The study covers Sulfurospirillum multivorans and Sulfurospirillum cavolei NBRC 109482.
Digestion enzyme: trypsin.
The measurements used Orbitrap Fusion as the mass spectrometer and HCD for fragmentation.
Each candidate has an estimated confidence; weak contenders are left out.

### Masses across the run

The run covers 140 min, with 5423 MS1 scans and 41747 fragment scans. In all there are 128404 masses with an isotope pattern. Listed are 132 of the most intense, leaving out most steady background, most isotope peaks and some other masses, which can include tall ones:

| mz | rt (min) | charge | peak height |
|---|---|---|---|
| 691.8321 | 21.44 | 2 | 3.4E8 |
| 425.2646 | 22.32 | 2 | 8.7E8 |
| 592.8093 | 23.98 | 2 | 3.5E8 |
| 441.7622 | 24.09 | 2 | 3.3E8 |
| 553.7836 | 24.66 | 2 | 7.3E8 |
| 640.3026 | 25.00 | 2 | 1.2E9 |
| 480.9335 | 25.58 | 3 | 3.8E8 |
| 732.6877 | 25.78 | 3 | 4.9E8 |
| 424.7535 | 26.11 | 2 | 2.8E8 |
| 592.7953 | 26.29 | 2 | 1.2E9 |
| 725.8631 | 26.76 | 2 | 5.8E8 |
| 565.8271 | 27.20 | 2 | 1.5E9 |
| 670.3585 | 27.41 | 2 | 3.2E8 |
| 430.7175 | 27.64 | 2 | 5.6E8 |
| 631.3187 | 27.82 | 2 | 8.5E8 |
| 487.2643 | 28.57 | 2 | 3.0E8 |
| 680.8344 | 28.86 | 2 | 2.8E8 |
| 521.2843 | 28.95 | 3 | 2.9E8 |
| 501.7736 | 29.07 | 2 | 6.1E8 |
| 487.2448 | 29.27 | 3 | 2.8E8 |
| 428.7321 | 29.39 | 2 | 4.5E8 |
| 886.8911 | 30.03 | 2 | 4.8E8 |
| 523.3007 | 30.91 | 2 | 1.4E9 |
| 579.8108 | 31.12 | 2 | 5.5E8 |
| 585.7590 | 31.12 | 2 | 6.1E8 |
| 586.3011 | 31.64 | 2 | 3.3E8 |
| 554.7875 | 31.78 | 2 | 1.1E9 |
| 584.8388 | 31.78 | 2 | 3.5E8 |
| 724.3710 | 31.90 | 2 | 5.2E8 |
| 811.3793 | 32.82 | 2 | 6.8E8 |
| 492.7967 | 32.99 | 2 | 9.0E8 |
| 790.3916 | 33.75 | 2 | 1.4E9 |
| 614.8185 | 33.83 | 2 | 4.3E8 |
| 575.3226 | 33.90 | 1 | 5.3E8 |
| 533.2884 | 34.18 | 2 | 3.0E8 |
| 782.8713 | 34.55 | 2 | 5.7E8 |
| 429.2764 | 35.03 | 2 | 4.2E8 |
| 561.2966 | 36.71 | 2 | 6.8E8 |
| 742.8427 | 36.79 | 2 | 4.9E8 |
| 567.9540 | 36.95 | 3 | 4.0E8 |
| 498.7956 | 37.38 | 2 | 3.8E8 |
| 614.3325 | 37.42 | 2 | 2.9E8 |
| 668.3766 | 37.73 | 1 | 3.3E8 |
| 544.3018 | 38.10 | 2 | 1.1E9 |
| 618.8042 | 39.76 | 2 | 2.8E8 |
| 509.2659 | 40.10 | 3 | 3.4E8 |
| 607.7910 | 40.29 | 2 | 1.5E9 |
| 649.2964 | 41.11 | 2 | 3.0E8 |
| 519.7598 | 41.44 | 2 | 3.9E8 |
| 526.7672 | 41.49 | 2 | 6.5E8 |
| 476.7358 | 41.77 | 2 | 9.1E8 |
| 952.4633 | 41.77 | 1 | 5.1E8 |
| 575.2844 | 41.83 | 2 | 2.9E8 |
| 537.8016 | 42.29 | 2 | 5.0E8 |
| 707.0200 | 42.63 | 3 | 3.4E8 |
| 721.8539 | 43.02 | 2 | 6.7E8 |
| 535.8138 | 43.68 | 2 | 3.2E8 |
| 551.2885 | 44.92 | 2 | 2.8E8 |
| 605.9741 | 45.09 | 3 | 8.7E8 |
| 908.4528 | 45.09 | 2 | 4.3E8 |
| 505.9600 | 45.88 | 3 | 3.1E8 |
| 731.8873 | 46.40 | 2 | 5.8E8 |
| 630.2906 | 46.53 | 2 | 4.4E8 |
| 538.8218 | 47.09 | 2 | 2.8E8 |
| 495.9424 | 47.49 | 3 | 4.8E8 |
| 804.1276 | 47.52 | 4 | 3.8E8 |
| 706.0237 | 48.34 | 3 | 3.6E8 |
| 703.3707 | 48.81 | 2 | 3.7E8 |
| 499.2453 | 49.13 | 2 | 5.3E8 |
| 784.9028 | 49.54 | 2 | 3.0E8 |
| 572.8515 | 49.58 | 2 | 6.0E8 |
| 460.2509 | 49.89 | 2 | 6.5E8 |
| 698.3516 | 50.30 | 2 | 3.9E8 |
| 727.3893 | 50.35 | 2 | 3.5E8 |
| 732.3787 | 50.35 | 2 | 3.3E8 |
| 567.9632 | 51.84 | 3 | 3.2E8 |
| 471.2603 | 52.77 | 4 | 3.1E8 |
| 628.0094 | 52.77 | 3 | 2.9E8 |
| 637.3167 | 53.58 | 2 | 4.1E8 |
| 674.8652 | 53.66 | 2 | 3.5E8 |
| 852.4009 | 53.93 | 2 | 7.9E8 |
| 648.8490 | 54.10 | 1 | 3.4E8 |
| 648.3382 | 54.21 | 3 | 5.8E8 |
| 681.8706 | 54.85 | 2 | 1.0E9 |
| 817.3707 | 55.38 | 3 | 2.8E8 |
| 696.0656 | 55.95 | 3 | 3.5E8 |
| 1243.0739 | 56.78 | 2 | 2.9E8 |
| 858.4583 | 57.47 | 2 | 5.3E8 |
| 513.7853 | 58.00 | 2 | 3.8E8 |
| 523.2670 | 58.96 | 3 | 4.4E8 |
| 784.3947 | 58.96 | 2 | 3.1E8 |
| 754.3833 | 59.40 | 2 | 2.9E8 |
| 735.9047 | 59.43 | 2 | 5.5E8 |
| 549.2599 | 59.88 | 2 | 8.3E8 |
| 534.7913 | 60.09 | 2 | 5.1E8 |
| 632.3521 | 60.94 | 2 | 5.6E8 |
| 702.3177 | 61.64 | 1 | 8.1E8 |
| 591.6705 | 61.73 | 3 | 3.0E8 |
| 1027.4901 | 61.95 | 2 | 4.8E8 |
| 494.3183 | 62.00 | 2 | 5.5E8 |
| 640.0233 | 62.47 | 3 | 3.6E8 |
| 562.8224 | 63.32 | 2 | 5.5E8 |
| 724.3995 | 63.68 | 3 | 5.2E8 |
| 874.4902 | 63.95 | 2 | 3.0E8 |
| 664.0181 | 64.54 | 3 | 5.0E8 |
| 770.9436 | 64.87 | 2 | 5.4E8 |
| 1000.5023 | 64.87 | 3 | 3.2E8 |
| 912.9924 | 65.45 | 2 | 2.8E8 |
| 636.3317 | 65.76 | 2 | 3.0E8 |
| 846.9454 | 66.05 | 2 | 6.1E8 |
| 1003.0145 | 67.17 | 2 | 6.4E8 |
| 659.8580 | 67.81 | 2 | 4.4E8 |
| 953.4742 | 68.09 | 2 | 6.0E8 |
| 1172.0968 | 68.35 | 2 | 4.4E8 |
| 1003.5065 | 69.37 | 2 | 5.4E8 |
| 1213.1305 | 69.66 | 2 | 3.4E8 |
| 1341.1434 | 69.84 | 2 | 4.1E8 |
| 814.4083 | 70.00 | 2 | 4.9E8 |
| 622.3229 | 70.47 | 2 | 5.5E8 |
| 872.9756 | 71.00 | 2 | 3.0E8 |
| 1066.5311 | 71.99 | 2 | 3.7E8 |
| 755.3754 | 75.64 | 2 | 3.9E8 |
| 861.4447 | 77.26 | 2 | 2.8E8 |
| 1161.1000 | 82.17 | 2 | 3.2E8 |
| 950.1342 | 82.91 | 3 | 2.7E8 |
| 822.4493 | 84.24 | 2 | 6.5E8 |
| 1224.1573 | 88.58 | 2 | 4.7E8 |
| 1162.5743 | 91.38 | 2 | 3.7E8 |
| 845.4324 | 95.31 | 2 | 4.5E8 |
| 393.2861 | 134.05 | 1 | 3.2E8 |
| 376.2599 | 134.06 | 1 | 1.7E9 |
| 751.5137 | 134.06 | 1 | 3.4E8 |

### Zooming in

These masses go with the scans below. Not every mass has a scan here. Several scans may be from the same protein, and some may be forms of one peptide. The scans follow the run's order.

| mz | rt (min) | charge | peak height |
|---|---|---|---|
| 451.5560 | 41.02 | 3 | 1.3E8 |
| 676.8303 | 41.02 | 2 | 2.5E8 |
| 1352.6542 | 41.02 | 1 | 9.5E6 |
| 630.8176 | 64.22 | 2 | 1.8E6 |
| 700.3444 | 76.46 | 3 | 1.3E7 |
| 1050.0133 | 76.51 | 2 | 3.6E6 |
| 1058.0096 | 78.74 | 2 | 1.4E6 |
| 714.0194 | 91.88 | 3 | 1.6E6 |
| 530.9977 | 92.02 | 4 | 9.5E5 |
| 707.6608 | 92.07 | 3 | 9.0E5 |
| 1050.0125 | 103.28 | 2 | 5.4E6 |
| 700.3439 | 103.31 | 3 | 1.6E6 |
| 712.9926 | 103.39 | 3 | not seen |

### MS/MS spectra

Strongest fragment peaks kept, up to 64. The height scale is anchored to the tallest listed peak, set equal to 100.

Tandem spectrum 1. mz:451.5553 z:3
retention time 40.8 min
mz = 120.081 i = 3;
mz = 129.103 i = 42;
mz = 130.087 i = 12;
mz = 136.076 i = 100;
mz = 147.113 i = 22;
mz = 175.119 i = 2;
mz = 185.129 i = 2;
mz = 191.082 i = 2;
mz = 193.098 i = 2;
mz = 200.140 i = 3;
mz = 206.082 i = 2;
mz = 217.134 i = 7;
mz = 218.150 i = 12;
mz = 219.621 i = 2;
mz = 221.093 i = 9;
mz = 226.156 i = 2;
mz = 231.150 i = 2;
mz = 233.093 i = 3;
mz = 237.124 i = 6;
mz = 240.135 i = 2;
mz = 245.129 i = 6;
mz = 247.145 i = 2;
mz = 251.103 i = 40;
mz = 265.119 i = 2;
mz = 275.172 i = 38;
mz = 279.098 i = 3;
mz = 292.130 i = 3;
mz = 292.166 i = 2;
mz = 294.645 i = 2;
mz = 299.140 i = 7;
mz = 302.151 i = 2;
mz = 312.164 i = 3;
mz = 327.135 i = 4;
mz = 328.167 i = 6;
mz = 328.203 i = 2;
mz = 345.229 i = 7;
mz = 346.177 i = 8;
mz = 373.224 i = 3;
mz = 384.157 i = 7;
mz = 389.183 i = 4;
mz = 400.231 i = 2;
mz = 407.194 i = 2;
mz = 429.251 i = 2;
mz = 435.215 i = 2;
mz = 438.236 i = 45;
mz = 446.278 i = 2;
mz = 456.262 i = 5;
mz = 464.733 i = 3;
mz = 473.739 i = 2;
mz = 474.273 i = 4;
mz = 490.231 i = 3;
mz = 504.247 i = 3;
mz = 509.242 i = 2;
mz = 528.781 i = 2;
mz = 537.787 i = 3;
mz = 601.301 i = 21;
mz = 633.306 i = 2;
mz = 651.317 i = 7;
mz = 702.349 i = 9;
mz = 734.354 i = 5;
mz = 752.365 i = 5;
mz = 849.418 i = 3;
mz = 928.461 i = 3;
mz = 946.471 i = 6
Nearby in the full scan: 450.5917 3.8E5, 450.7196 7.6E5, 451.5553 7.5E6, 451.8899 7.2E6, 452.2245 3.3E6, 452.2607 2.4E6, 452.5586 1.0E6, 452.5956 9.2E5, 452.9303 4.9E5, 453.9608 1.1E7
Peptide candidates: {"DYKPFTYYGAK": "almost certain, 99%"}
From: Pyruvate-ferredoxin/flavodoxin oxidoreductase (por, A0AA86AQI5)
Fragment ions: 147.11 = y1 +K, 218.15 = y2 +A, 275.17 = y3 +G, 438.24 = y4 +Y, 219.62 = y4++, 601.30 = y5 +Y, 702.35 = y6 +T, 849.42 = y7 +F, 946.47 = y8 +P, 473.74 = y8++, 537.79 = y9++ +K, 279.10 = b2 +DY, 407.19 = b3 +K, 504.25 = b4 +P, 651.32 = b5 +F, 752.37 = b6 +T, 129.10 = y1-H2O, 130.09 = y1-NH3, 200.14 = y2-H2O, 928.46 = y8-H2O, 464.73 = y8-H2O++, 528.78 = y9-H2O++, 389.18 = b3-H2O, 633.31 = b5-H2O, 734.35 = b6-H2O, 251.10 = a2, 193.10 = int(YG-CO), 217.13 = int(PF-CO), 221.09 = int(YG), 226.16 = int(KP), 237.12 = int(TY-CO), 245.13 = int(PF), 265.12 = int(TY), 292.13 = int(YGA), 292.17 = int(YK), 299.14 = int(YY-CO), 327.14 = int(YY), 328.17 = int(PFT-H2O), 346.18 = int(PFT), 373.22 = int(KPF), 384.16 = int(YYG), 474.27 = int(KPFT), 509.24 = int(PFTY), 120.08 = immonium F, 136.08 = immonium Y

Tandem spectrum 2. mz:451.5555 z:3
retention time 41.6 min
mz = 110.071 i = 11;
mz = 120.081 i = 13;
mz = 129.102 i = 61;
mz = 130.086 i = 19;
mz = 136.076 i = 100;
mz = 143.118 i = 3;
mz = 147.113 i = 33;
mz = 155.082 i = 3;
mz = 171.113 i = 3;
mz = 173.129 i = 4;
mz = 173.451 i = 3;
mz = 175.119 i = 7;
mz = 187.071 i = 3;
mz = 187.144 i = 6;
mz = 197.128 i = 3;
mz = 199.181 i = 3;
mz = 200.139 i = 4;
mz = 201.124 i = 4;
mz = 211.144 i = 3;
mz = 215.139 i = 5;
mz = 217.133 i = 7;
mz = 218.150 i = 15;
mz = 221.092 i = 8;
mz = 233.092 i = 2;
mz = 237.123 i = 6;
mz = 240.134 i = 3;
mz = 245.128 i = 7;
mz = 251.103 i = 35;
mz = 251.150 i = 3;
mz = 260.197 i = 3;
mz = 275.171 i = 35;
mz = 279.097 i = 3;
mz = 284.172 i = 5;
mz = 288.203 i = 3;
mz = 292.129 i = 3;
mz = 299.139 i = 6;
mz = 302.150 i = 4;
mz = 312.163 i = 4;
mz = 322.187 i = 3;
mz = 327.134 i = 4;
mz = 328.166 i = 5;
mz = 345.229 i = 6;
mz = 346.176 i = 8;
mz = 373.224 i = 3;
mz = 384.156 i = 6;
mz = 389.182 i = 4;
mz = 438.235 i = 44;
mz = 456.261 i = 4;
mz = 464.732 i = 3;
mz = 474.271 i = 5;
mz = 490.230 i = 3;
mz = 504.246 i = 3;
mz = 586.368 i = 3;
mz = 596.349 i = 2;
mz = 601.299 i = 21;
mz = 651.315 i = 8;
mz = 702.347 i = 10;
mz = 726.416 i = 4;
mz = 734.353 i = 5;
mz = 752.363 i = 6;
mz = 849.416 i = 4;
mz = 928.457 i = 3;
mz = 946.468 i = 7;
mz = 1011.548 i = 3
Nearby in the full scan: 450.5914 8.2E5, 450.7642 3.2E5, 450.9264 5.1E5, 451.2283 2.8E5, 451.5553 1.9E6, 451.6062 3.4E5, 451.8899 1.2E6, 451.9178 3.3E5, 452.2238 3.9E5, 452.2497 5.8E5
Same precursor as scan 1. The peaks in common include that scan's y1, y2, y3, y4, y5, y6, y7 and y8.
Peptide candidates: {"DYKPFTYYGAK": "almost certain, 99%"}
From: Pyruvate-ferredoxin/flavodoxin oxidoreductase (por, A0AA86AQI5)
Fragment ions: 147.11 = y1 +K, 218.15 = y2 +A, 275.17 = y3 +G, 438.24 = y4 +Y, 601.30 = y5 +Y, 702.35 = y6 +T, 849.42 = y7 +F, 946.47 = y8 +P, 279.10 = b2 +DY, 504.25 = b4 +KP, 651.32 = b5 +F, 752.36 = b6 +T, 129.10 = y1-H2O, 130.09 = y1-NH3, 200.14 = y2-H2O, 201.12 = y2-NH3, 928.46 = y8-H2O, 464.73 = y8-H2O++, 389.18 = b3-H2O, 734.35 = b6-H2O, 251.10 = a2, 217.13 = int(PF-CO), 221.09 = int(YG), 245.13 = int(PF), 292.13 = int(YGA), 299.14 = int(YY-CO), 327.13 = int(YY), 328.17 = int(PFT-H2O), 346.18 = int(PFT), 373.22 = int(KPF), 384.16 = int(YYG), 474.27 = int(KPFT), 120.08 = immonium F, 136.08 = immonium Y

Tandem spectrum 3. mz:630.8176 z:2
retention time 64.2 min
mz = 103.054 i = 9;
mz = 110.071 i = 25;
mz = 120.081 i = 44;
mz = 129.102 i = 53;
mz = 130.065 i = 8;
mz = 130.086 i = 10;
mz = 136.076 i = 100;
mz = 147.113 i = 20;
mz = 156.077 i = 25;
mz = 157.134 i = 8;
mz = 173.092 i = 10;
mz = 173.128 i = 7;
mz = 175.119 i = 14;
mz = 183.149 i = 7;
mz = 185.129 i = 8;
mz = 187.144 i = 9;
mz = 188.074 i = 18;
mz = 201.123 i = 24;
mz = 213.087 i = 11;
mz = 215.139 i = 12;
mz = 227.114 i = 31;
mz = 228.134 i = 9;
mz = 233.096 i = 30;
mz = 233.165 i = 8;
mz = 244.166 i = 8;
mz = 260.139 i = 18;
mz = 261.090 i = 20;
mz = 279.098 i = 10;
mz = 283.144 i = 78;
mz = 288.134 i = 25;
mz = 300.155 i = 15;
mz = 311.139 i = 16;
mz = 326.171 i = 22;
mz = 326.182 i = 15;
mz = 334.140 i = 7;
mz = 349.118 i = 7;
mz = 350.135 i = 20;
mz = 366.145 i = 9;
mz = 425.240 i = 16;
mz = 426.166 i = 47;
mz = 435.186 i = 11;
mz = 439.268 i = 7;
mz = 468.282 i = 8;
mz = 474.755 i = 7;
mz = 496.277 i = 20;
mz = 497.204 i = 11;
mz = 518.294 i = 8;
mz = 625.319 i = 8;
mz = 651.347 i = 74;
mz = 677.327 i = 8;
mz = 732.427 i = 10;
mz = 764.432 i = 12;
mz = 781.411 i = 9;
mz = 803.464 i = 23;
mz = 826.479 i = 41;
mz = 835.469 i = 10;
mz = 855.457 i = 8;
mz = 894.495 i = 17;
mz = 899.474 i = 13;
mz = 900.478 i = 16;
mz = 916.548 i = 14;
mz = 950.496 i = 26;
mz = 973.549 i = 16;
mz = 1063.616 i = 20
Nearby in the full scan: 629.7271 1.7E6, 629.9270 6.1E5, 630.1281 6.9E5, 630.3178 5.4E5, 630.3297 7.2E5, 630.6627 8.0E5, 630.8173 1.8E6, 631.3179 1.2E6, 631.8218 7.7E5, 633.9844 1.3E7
Peptide candidates: {"FYDALPDIVAH": "almost certain, 99%"}
From: Pyruvate-ferredoxin/flavodoxin oxidoreductase (por, A0AA86AQI5)
Fragment ions: 156.08 = y1 +H, 227.11 = y2 +A, 326.18 = y3 +V, 439.27 = y4 +I, 651.35 = y6 +PD, 764.43 = y7 +L, 835.47 = y8 +A, 950.50 = y9 +D, 311.14 = b2 +FY, 426.17 = b3 +D, 497.20 = b4 +A, 283.14 = a2, 157.13 = int(AL-CO), 185.13 = int(AL), 213.09 = int(PD), 279.10 = int(YD), 300.16 = int(DAL), 326.17 = int(LPD), 350.14 = int(YDA), 425.24 = int(PDIV), 496.28 = int(PDIVA), 110.07 = immonium H, 120.08 = immonium F, 136.08 = immonium Y

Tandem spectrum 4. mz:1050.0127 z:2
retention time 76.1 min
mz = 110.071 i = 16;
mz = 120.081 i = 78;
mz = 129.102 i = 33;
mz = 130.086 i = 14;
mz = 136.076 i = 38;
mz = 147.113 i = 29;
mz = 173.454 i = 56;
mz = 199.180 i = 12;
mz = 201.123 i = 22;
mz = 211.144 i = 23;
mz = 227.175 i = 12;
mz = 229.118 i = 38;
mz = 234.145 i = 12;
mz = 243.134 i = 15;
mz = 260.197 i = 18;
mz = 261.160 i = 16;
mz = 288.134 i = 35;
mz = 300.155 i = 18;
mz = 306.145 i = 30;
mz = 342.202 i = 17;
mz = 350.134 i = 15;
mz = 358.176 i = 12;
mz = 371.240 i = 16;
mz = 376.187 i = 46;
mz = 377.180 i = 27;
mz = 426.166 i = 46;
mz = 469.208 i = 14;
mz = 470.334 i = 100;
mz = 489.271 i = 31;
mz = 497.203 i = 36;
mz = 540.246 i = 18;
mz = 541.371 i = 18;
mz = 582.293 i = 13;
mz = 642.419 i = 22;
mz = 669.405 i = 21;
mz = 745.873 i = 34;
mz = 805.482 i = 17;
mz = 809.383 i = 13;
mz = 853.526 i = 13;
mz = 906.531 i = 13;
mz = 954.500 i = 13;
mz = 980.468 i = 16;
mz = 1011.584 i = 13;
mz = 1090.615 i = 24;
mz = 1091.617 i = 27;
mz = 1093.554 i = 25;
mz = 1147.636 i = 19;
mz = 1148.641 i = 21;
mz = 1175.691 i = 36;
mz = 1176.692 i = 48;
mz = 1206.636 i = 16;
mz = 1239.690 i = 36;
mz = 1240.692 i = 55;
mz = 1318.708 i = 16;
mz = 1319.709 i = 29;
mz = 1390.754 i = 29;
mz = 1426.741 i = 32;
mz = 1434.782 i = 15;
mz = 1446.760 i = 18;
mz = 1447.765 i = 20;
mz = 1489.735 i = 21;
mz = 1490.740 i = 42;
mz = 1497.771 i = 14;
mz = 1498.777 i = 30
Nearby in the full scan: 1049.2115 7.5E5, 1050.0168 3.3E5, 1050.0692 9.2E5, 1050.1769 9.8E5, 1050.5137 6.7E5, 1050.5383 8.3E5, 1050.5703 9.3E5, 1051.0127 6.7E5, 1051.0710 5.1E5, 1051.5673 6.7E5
Compared with scan 3, this peptide measures about 838.39 Da heavier. The peaks in common include that scan's b3 and b4. Moved by the same mass: that scan's y6 to 1489.74 (y13 here).
Peptide candidates: {"FYDALPDIVAHYM[Oxidation]AEISK": "highly likely, 90%"}
From: Pyruvate-ferredoxin/flavodoxin oxidoreductase (por, A0AA86AQI5)
Fragment ions: 147.11 = y1 +K, 234.15 = y2 +S, 1489.74 = y13, 426.17 = b3 +FYD, 497.20 = b4 +A, 129.10 = y1-H2O, 130.09 = y1-NH3, 469.21 = a4, 110.07 = immonium H, 120.08 = immonium F, 136.08 = immonium Y

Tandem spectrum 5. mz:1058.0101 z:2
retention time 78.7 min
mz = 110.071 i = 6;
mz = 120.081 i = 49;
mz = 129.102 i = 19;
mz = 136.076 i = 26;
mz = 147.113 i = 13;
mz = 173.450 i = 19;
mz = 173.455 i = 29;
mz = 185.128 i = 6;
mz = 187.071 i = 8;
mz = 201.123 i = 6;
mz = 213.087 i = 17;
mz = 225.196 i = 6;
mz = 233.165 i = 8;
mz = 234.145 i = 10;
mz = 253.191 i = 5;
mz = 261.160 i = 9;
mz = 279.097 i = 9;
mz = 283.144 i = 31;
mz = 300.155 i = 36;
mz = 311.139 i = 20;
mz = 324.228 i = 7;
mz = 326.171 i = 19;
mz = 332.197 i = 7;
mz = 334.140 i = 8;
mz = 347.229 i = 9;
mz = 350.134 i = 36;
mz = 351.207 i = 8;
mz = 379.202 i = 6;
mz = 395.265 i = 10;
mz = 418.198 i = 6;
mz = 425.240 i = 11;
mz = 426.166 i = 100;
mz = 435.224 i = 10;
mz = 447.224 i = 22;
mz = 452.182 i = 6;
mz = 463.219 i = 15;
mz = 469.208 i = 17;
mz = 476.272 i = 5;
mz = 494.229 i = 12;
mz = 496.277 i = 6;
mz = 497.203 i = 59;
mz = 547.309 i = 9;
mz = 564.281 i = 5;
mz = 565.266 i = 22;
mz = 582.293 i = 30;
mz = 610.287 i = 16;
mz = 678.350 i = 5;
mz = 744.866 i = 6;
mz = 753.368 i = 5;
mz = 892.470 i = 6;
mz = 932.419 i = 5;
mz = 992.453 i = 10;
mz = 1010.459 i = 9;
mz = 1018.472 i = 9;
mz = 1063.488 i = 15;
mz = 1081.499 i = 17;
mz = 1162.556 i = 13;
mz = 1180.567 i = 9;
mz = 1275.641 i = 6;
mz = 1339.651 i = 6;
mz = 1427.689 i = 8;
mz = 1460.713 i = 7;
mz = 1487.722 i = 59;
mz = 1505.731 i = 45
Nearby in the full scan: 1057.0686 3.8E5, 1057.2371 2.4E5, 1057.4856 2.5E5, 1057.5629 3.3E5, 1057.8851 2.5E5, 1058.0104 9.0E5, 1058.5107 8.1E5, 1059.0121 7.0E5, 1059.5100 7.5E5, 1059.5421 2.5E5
Against scan 4, this peptide measures about 15.99 Da heavier. Shared peaks include scan 4's b3, b4, y1 and y2. Shifted by that mass: that scan's y13 to 1505.73.
Peptide candidates: {"FYDALPDIVAH[Oxidation]YM[Oxidation]AEISK": "more likely than not, 75%"}
From: Pyruvate-ferredoxin/flavodoxin oxidoreductase (por, A0AA86AQI5), if the peptide is right
Fragment ions: 147.11 = y1 +K, 234.15 = y2 +S, 347.23 = y3 +I, 476.27 = y4 +E, 547.31 = y5 +A, 1010.46 = y8 +H[Oxidation]YM[Oxidation], 1081.50 = y9 +A, 1180.57 = y10 +V, 1505.73 = y13 +PDI, 753.37 = y13++, 311.14 = b2 +FY, 426.17 = b3 +D, 497.20 = b4 +A, 610.29 = b5 +L, 129.10 = y1-H2O, 992.45 = y8-H2O, 1063.49 = y9-H2O, 1162.56 = y10-H2O, 1275.64 = y11-H2O, 1487.72 = y13-H2O, 283.14 = a2, 469.21 = a4, 582.29 = a5, 185.13 = int(AL), 187.07 = int(DA), 201.12 = int(IS), 213.09 = int(PD), 279.10 = int(YD), 300.16 = int(DAL), 326.17 = int(LPD), 350.13 = int(YDA), 425.24 = int(PDIV), 463.22 = int(YDAL), 496.28 = int(PDIVA), 110.07 = immonium H, 120.08 = immonium F, 136.08 = immonium Y

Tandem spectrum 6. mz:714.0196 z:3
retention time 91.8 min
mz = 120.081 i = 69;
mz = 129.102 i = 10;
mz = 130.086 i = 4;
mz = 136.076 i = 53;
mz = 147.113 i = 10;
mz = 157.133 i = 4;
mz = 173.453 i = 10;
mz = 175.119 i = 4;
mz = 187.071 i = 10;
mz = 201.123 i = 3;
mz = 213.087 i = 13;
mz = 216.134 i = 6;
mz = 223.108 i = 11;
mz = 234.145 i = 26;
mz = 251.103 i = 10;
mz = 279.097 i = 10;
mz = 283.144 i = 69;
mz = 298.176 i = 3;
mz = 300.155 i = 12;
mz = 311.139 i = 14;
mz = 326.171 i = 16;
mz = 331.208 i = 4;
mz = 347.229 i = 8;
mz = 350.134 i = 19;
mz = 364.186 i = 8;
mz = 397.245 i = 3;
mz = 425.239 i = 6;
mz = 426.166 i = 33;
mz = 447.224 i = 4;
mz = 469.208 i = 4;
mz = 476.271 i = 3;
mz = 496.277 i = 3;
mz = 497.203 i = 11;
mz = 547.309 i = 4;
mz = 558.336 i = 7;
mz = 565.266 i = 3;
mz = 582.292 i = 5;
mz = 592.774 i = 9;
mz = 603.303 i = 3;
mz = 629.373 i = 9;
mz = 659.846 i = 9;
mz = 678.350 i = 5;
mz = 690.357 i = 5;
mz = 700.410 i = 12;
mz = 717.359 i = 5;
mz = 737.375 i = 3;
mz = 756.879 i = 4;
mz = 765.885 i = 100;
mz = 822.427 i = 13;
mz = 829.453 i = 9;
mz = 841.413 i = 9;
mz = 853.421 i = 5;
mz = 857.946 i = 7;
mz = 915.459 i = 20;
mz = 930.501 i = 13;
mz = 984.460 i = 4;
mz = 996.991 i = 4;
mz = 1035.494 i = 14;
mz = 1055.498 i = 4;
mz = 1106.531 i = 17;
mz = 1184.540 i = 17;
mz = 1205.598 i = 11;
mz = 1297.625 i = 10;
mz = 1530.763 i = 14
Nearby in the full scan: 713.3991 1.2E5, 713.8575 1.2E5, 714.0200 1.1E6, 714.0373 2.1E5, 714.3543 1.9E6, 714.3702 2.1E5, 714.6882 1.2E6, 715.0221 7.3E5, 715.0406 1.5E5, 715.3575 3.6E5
Relative to scan 4, the neutral mass is about 41.03 Da heavier. Shared peaks include scan 4's b3, b4, y1 and y2. Moved by the same mass: scan 4's y13 to 1530.76.
Peptide candidates: {"FYDALPDIVAH[Carbamidomethyl]YMAEISK": "highly likely, 90%"}
From: Pyruvate-ferredoxin/flavodoxin oxidoreductase (por, A0AA86AQI5)
Fragment ions: 147.11 = y1 +K, 234.15 = y2 +S, 347.23 = y3 +I, 476.27 = y4 +E, 547.31 = y5 +A, 678.35 = y6 +M, 841.41 = y7 +Y, 1035.49 = y8 +H[Carbamidomethyl], 1106.53 = y9 +A, 1205.60 = y10 +V, 603.30 = y10++, 659.85 = y11++ +I, 717.36 = y12++ +D, 1530.76 = y13 +P, 765.89 = y13++, 822.43 = y14++ +L, 857.95 = y15++ +A, 915.46 = y16++ +D, 996.99 = y17++ +Y, 311.14 = b2 +FY, 426.17 = b3 +D, 497.20 = b4 +A, 129.10 = y1-H2O, 130.09 = y1-NH3, 216.13 = y2-H2O, 756.88 = y13-H2O++, 283.14 = a2, 469.21 = a4, 187.07 = int(DA), 201.12 = int(IS), 213.09 = int(PD), 251.10 = int(YD-CO), 279.10 = int(YD), 300.16 = int(DAL), 326.17 = int(LPD), 350.13 = int(YDA), 425.24 = int(PDIV), 496.28 = int(PDIVA), 690.36 = int(PDIVAH[Carbamidomethyl]), 120.08 = immonium F, 136.08 = immonium Y

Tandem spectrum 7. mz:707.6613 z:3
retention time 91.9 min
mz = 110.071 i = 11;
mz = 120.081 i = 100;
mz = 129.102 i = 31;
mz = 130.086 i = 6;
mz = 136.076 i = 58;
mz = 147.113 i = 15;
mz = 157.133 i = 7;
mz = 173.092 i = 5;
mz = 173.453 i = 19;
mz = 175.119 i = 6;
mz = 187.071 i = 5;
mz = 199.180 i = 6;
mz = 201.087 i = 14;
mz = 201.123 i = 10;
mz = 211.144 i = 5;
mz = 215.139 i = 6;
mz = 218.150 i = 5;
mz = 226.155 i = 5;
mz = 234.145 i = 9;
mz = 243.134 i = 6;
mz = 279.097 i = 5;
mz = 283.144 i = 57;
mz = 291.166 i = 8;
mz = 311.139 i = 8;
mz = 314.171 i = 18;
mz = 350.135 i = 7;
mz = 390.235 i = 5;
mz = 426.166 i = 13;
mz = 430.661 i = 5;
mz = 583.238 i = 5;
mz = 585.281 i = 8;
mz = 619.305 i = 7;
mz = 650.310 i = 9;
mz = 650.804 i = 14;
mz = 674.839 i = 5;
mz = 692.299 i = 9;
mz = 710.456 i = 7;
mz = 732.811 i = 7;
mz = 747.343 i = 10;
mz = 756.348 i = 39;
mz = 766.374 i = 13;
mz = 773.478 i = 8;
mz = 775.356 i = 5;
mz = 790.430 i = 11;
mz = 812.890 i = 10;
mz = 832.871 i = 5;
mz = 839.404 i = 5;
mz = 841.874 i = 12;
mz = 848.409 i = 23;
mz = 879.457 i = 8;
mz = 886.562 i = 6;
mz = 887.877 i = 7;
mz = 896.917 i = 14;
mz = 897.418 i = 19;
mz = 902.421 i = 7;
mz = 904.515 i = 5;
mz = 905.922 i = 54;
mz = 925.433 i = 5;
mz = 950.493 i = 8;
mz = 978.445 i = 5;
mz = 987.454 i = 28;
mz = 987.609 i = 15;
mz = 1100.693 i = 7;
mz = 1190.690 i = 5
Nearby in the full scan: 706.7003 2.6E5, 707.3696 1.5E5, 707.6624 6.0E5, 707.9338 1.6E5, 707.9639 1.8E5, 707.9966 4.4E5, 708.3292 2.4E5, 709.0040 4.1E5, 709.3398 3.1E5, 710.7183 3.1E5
Peptide candidates: {"FYDALPDIVAHYMAEISK + a calcium ion in place of two protons (+37.947 Da) (site open)": "about even, 40%"}
From: Pyruvate-ferredoxin/flavodoxin oxidoreductase (por, A0AA86AQI5), if the peptide is right
Fragment ions: 147.11 = y1 +K, 234.15 = y2 +S, 756.35 = y13++, 812.89 = y14++ +L, 848.41 = y15++ +A, 905.92 = y16++ +D, 987.45 = y17++ +Y, 311.14 = b2 +FY, 426.17 = b3 +D, 887.88 = b15++, 129.10 = y1-H2O, 130.09 = y1-NH3, 747.34 = y13-H2O++, 839.40 = y15-H2O++, 896.92 = y16-H2O++, 978.45 = y17-H2O++, 283.14 = a2, 173.09 = int(AE-CO), 187.07 = int(DA), 201.09 = int(AE), 201.12 = int(IS), 211.14 = int(LP), 215.14 = int(EI-CO), 243.13 = int(EI), 279.10 = int(YD), 314.17 = int(AEI), 350.14 = int(YDA), 110.07 = immonium H, 120.08 = immonium F, 136.08 = immonium Y, 897.42 = y16-H2O++ isotope

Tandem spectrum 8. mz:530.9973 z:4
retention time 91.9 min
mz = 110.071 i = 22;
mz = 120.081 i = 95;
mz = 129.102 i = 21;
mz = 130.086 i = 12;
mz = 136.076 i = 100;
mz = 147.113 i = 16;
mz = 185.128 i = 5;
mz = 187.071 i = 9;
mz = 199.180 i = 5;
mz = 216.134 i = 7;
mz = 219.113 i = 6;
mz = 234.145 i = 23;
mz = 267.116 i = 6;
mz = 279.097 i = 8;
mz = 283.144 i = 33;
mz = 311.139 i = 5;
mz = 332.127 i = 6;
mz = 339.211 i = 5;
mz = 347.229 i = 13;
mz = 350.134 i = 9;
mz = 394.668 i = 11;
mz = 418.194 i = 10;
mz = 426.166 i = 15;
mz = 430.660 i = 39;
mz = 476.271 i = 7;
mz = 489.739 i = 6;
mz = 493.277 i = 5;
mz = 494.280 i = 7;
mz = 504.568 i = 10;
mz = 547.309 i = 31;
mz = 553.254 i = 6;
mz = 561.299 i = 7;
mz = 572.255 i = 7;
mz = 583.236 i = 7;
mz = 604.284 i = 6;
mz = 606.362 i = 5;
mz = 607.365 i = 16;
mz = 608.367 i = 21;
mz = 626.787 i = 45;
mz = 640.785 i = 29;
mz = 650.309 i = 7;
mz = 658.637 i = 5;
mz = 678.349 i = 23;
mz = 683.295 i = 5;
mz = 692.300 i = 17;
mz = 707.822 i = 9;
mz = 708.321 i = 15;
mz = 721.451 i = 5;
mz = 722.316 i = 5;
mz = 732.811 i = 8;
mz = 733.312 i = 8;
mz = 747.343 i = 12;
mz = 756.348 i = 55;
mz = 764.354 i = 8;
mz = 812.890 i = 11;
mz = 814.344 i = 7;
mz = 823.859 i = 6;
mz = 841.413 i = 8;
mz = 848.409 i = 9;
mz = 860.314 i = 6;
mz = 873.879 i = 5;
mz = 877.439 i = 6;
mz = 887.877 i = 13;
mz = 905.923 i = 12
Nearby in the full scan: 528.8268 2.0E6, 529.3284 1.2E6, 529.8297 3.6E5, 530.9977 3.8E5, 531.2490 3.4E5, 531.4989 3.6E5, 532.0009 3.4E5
Compared with scan 6, this peptide measures about 19.08 Da lighter. Shared peaks include that scan's b3, y1, y2, y3, y4, y5, y6 and y7. Shifted by that mass, divided by the ion's charge: that scan's y12++ to 707.82, y13++ to 756.35, y14++ to 812.89, y15++ to 848.41, y16++ to 905.92.
Peptide candidates: {"FYDALPDIVAHYMAEISK with a calcium ion in place of two protons (+37.947 Da) (unlocalised)": "highly likely, 90%"}
From: Pyruvate-ferredoxin/flavodoxin oxidoreductase (por, A0AA86AQI5)
Fragment ions: 147.11 = y1 +K, 234.15 = y2 +S, 347.23 = y3 +I, 476.27 = y4 +E, 547.31 = y5 +A, 678.35 = y6 +M, 841.41 = y7 +Y, 489.74 = y8++ +H, 707.82 = y12++, 756.35 = y13++ +P, 504.57 = y13+++, 812.89 = y14++ +L, 848.41 = y15++ +A, 905.92 = y16++ +D, 604.28 = y16+++, 658.64 = y17+++ +Y, 311.14 = b2 +FY, 426.17 = b3 +D, 860.31 = b7, 640.79 = b11++, 722.32 = b12++ +Y, 887.88 = b15++ +MAE, 129.10 = y1-H2O, 130.09 = y1-NH3, 216.13 = y2-H2O, 747.34 = y13-H2O++, 814.34 = b14-H2O++, 283.14 = a2, 185.13 = int(AL), 187.07 = int(DA), 279.10 = int(YD), 332.13 = int(MAE), 350.13 = int(YDA), 110.07 = immonium H, 120.08 = immonium F, 136.08 = immonium Y, 708.32 = y12++ isotope

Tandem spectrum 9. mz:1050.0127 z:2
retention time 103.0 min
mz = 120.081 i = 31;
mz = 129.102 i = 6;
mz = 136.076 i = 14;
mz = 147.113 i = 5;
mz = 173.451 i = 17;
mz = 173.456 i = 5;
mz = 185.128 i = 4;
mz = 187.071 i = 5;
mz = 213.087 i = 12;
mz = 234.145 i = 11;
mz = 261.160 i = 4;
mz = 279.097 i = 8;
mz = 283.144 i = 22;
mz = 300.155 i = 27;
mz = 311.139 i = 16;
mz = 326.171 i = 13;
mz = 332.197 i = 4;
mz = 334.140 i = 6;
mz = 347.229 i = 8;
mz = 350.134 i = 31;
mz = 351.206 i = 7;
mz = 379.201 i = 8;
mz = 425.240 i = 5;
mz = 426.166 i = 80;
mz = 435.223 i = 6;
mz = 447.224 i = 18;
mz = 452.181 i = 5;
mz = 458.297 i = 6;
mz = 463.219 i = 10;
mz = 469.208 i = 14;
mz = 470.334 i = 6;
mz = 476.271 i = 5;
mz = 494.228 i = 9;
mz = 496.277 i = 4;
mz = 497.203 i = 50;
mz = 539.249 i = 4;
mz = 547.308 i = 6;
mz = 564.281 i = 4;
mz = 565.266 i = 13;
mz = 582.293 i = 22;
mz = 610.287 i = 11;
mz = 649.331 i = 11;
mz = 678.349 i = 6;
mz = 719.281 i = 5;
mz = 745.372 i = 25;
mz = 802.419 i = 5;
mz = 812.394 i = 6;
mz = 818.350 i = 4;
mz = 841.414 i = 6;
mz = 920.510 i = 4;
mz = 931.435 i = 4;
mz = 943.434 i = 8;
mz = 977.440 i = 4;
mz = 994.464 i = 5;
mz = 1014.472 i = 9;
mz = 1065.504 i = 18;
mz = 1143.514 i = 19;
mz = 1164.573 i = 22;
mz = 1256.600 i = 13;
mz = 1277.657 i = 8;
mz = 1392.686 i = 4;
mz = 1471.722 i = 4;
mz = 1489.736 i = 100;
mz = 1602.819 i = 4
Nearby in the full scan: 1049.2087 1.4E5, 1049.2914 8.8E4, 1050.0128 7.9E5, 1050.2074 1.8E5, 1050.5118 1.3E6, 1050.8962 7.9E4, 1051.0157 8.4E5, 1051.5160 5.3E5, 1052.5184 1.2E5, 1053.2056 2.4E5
The same precursor as scan 4, but 27 min later. Shared peaks include scan 4's b3, b4, y1, y2 and y13.
Peptide candidates: {"FYDALPDIVAHYM[Oxidation]AEISK": "about even, 55%", "FYDALPDIVAH[Oxidation]YMAEISK": "about even, 40%"}
The fragments leave the site open.
From: Pyruvate-ferredoxin/flavodoxin oxidoreductase (por, A0AA86AQI5)
Fragment ions (best match): 147.11 = y1 +K, 234.15 = y2 +S, 347.23 = y3 +I, 476.27 = y4 +E, 547.31 = y5 +A, 994.46 = y8 +HYM[Oxidation], 1065.50 = y9 +A, 1164.57 = y10 +V, 1277.66 = y11 +I, 1392.69 = y12 +D, 1489.74 = y13 +P, 745.37 = y13++, 1602.82 = y14 +L, 311.14 = b2 +FY, 426.17 = b3 +D, 497.20 = b4 +A, 610.29 = b5 +L, 129.10 = y1-H2O, 977.44 = y8-NH3, 1471.72 = y13-H2O, 283.14 = a2, 469.21 = a4, 582.29 = a5, 185.13 = int(AL), 187.07 = int(DA), 213.09 = int(PD), 279.10 = int(YD), 300.16 = int(DAL), 326.17 = int(LPD), 350.13 = int(YDA), 425.24 = int(PDIV), 463.22 = int(YDAL), 496.28 = int(PDIVA), 120.08 = immonium F, 136.08 = immonium Y

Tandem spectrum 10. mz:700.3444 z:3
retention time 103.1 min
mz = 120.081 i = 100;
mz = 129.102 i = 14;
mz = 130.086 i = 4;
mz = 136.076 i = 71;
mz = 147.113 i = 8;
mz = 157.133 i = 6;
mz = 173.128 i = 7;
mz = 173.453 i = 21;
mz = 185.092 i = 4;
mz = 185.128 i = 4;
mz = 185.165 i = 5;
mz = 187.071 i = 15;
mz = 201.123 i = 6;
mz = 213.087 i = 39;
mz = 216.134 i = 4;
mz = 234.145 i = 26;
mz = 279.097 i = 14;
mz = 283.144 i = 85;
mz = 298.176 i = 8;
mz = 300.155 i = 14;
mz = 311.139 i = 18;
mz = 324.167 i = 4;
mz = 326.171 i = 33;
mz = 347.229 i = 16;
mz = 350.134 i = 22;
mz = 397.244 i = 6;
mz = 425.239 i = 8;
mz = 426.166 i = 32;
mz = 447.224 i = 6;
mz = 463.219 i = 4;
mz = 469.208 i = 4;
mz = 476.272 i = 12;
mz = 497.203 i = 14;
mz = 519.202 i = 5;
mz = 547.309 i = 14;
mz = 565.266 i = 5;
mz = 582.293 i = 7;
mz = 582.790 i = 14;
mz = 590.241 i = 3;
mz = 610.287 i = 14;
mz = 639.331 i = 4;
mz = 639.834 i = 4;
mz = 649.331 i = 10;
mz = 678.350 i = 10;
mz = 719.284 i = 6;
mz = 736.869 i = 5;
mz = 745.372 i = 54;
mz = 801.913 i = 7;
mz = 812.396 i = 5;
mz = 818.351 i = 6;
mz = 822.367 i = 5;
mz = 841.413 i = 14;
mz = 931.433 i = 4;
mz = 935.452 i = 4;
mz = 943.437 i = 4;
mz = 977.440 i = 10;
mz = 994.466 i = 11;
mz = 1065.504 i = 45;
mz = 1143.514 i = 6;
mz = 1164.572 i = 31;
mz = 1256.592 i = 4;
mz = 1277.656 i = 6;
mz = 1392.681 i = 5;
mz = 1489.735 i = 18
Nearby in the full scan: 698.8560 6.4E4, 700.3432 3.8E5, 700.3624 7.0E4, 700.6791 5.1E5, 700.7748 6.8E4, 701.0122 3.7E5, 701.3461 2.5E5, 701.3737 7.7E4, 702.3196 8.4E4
The same neutral mass as scan 4, at another charge, but 27 min later. A modification may sit on another residue here, which would move the fragments between the two sites. Shared peaks include that scan's b3, b4, y1, y2 and y13.
Peptide candidates: {"FYDALPDIVAH[Oxidation]YMAEISK": "more likely than not, 65%", "FYDALPDIVAHYM[Oxidation]AEISK": "less likely, 30%"}
The fragments leave the site open.
From: Pyruvate-ferredoxin/flavodoxin oxidoreductase (por, A0AA86AQI5)
Fragment ions (best match): 147.11 = y1 +K, 234.15 = y2 +S, 347.23 = y3 +I, 476.27 = y4 +E, 547.31 = y5 +A, 678.35 = y6 +M, 841.41 = y7 +Y, 994.47 = y8 +H[Oxidation], 1065.50 = y9 +A, 1164.57 = y10 +V, 582.79 = y10++, 1277.66 = y11 +I, 639.33 = y11++, 1392.68 = y12 +D, 1489.74 = y13 +P, 745.37 = y13++, 801.91 = y14++ +L, 311.14 = b2 +FY, 426.17 = b3 +D, 497.20 = b4 +A, 610.29 = b5 +L, 822.37 = b7 +PD, 935.45 = b8 +I, 129.10 = y1-H2O, 130.09 = y1-NH3, 216.13 = y2-H2O, 977.44 = y8-NH3, 283.14 = a2, 469.21 = a4, 582.29 = a5, 157.13 = int(AL-CO), 173.13 = int(IS-CO), 185.09 = int(PD-CO), 185.13 = int(AL), 187.07 = int(DA), 201.12 = int(IS), 213.09 = int(PD), 279.10 = int(YD), 300.16 = int(DAL), 324.17 = int(VAH[Oxidation]), 326.17 = int(LPD), 350.13 = int(YDA), 425.24 = int(PDIV), 463.22 = int(YDAL), 519.20 = int(AH[Oxidation]YM), 649.33 = int(PDIVAH[Oxidation]), 120.08 = immonium F, 136.08 = immonium Y, 639.83 = y11++ isotope

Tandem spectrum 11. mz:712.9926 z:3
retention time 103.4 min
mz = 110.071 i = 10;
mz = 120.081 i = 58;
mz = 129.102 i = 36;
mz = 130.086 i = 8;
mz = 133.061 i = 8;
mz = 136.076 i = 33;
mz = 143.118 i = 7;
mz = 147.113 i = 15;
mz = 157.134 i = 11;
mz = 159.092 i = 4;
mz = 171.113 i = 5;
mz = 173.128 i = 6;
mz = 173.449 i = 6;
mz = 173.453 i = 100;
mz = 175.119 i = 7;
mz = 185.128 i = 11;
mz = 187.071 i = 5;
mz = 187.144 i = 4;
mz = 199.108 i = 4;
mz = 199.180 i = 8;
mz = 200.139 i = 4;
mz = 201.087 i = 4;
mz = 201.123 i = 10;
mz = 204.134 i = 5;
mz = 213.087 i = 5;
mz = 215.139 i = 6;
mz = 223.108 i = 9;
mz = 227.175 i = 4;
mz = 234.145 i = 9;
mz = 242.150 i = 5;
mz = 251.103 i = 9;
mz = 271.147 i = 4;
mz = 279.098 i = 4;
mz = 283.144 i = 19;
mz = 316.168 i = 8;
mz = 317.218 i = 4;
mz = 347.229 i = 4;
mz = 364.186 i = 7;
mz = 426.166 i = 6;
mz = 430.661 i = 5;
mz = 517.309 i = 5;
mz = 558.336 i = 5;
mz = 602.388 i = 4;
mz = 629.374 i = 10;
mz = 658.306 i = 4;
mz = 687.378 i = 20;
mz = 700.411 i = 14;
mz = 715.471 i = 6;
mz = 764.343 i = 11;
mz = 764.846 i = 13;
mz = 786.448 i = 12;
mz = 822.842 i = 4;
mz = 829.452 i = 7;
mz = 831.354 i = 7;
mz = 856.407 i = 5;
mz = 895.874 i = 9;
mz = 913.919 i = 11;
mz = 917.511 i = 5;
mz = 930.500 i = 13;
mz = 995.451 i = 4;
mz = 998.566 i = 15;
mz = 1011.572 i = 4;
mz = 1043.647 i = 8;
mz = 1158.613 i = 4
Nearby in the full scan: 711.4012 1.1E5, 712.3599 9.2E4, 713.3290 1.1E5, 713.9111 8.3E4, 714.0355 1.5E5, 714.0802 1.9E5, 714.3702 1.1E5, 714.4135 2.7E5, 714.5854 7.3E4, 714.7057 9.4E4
Peptide candidates: {"FYDALPDIVAHYM[Oxidation]AEISK with a calcium ion in place of two protons (+37.947 Da); the site is not settled": "less likely, 30%", "FYDALPDIVAH[Oxidation]YMAEISK with a calcium ion in place of two protons (+37.947 Da); the site is not settled": "less likely, 5%"}
The fragments leave the site open.
From: Pyruvate-ferredoxin/flavodoxin oxidoreductase (por, A0AA86AQI5), if the peptide is right
Fragment ions (best match): 147.11 = y1 +K, 234.15 = y2 +S, 347.23 = y3 +I, 764.34 = y13++, 856.41 = y15++ +AL, 913.92 = y16++ +D, 995.45 = y17++ +Y, 426.17 = b3 +FYD, 831.35 = b14++, 895.87 = b15++ +E, 129.10 = y1-H2O, 130.09 = y1-NH3, 283.14 = a2, 110.07 = immonium H, 120.08 = immonium F, 136.08 = immonium Y, 764.85 = y13++ isotope

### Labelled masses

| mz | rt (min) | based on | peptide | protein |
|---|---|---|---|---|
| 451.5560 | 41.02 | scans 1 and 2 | DYKPFTYYGAK | por |
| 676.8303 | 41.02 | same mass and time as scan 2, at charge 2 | DYKPFTYYGAK | por |
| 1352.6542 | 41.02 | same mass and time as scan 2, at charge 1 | DYKPFTYYGAK | por |
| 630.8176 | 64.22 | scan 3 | FYDALPDIVAH | por |
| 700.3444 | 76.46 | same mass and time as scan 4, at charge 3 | FYDALPDIVAHYM[Oxidation]AEISK | por |
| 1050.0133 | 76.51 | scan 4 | FYDALPDIVAHYM[Oxidation]AEISK | por |
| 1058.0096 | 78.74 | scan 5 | FYDALPDIVAH[Oxidation]YM[Oxidation]AEISK (uncertain) | por, if the peptide is right |
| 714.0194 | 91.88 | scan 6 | FYDALPDIVAH[Carbamidomethyl]YMAEISK | por |
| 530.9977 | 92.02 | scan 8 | FYDALPDIVAHYMAEISK with a calcium ion in place of two protons (+37.947 Da); the site is not settled | por |
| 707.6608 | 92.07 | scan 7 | FYDALPDIVAHYMAEISK + a calcium ion in place of two protons (+37.947 Da) (site open) (only a guess) | por, if the peptide is right |
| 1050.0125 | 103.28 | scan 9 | FYDALPDIVAHYM[Oxidation]AEISK (site uncertain) | por |
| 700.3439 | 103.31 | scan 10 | FYDALPDIVAH[Oxidation]YMAEISK (site uncertain) | por |
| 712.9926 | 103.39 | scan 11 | FYDALPDIVAHYM[Oxidation]AEISK with a calcium ion in place of two protons (+37.947 Da) (unlocalised) (only a guess) | por, if the peptide is right |

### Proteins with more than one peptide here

- Scans 1, 2, 3, 4, 6, 8, 9 and 10: 3 peptides of Pyruvate-ferredoxin/flavodoxin oxidoreductase (por, A0AA86AQI5). These scans cover residues 235-252 and 257-267 of its 1187 residues. Scans 5, 7 and 11 may belong here too.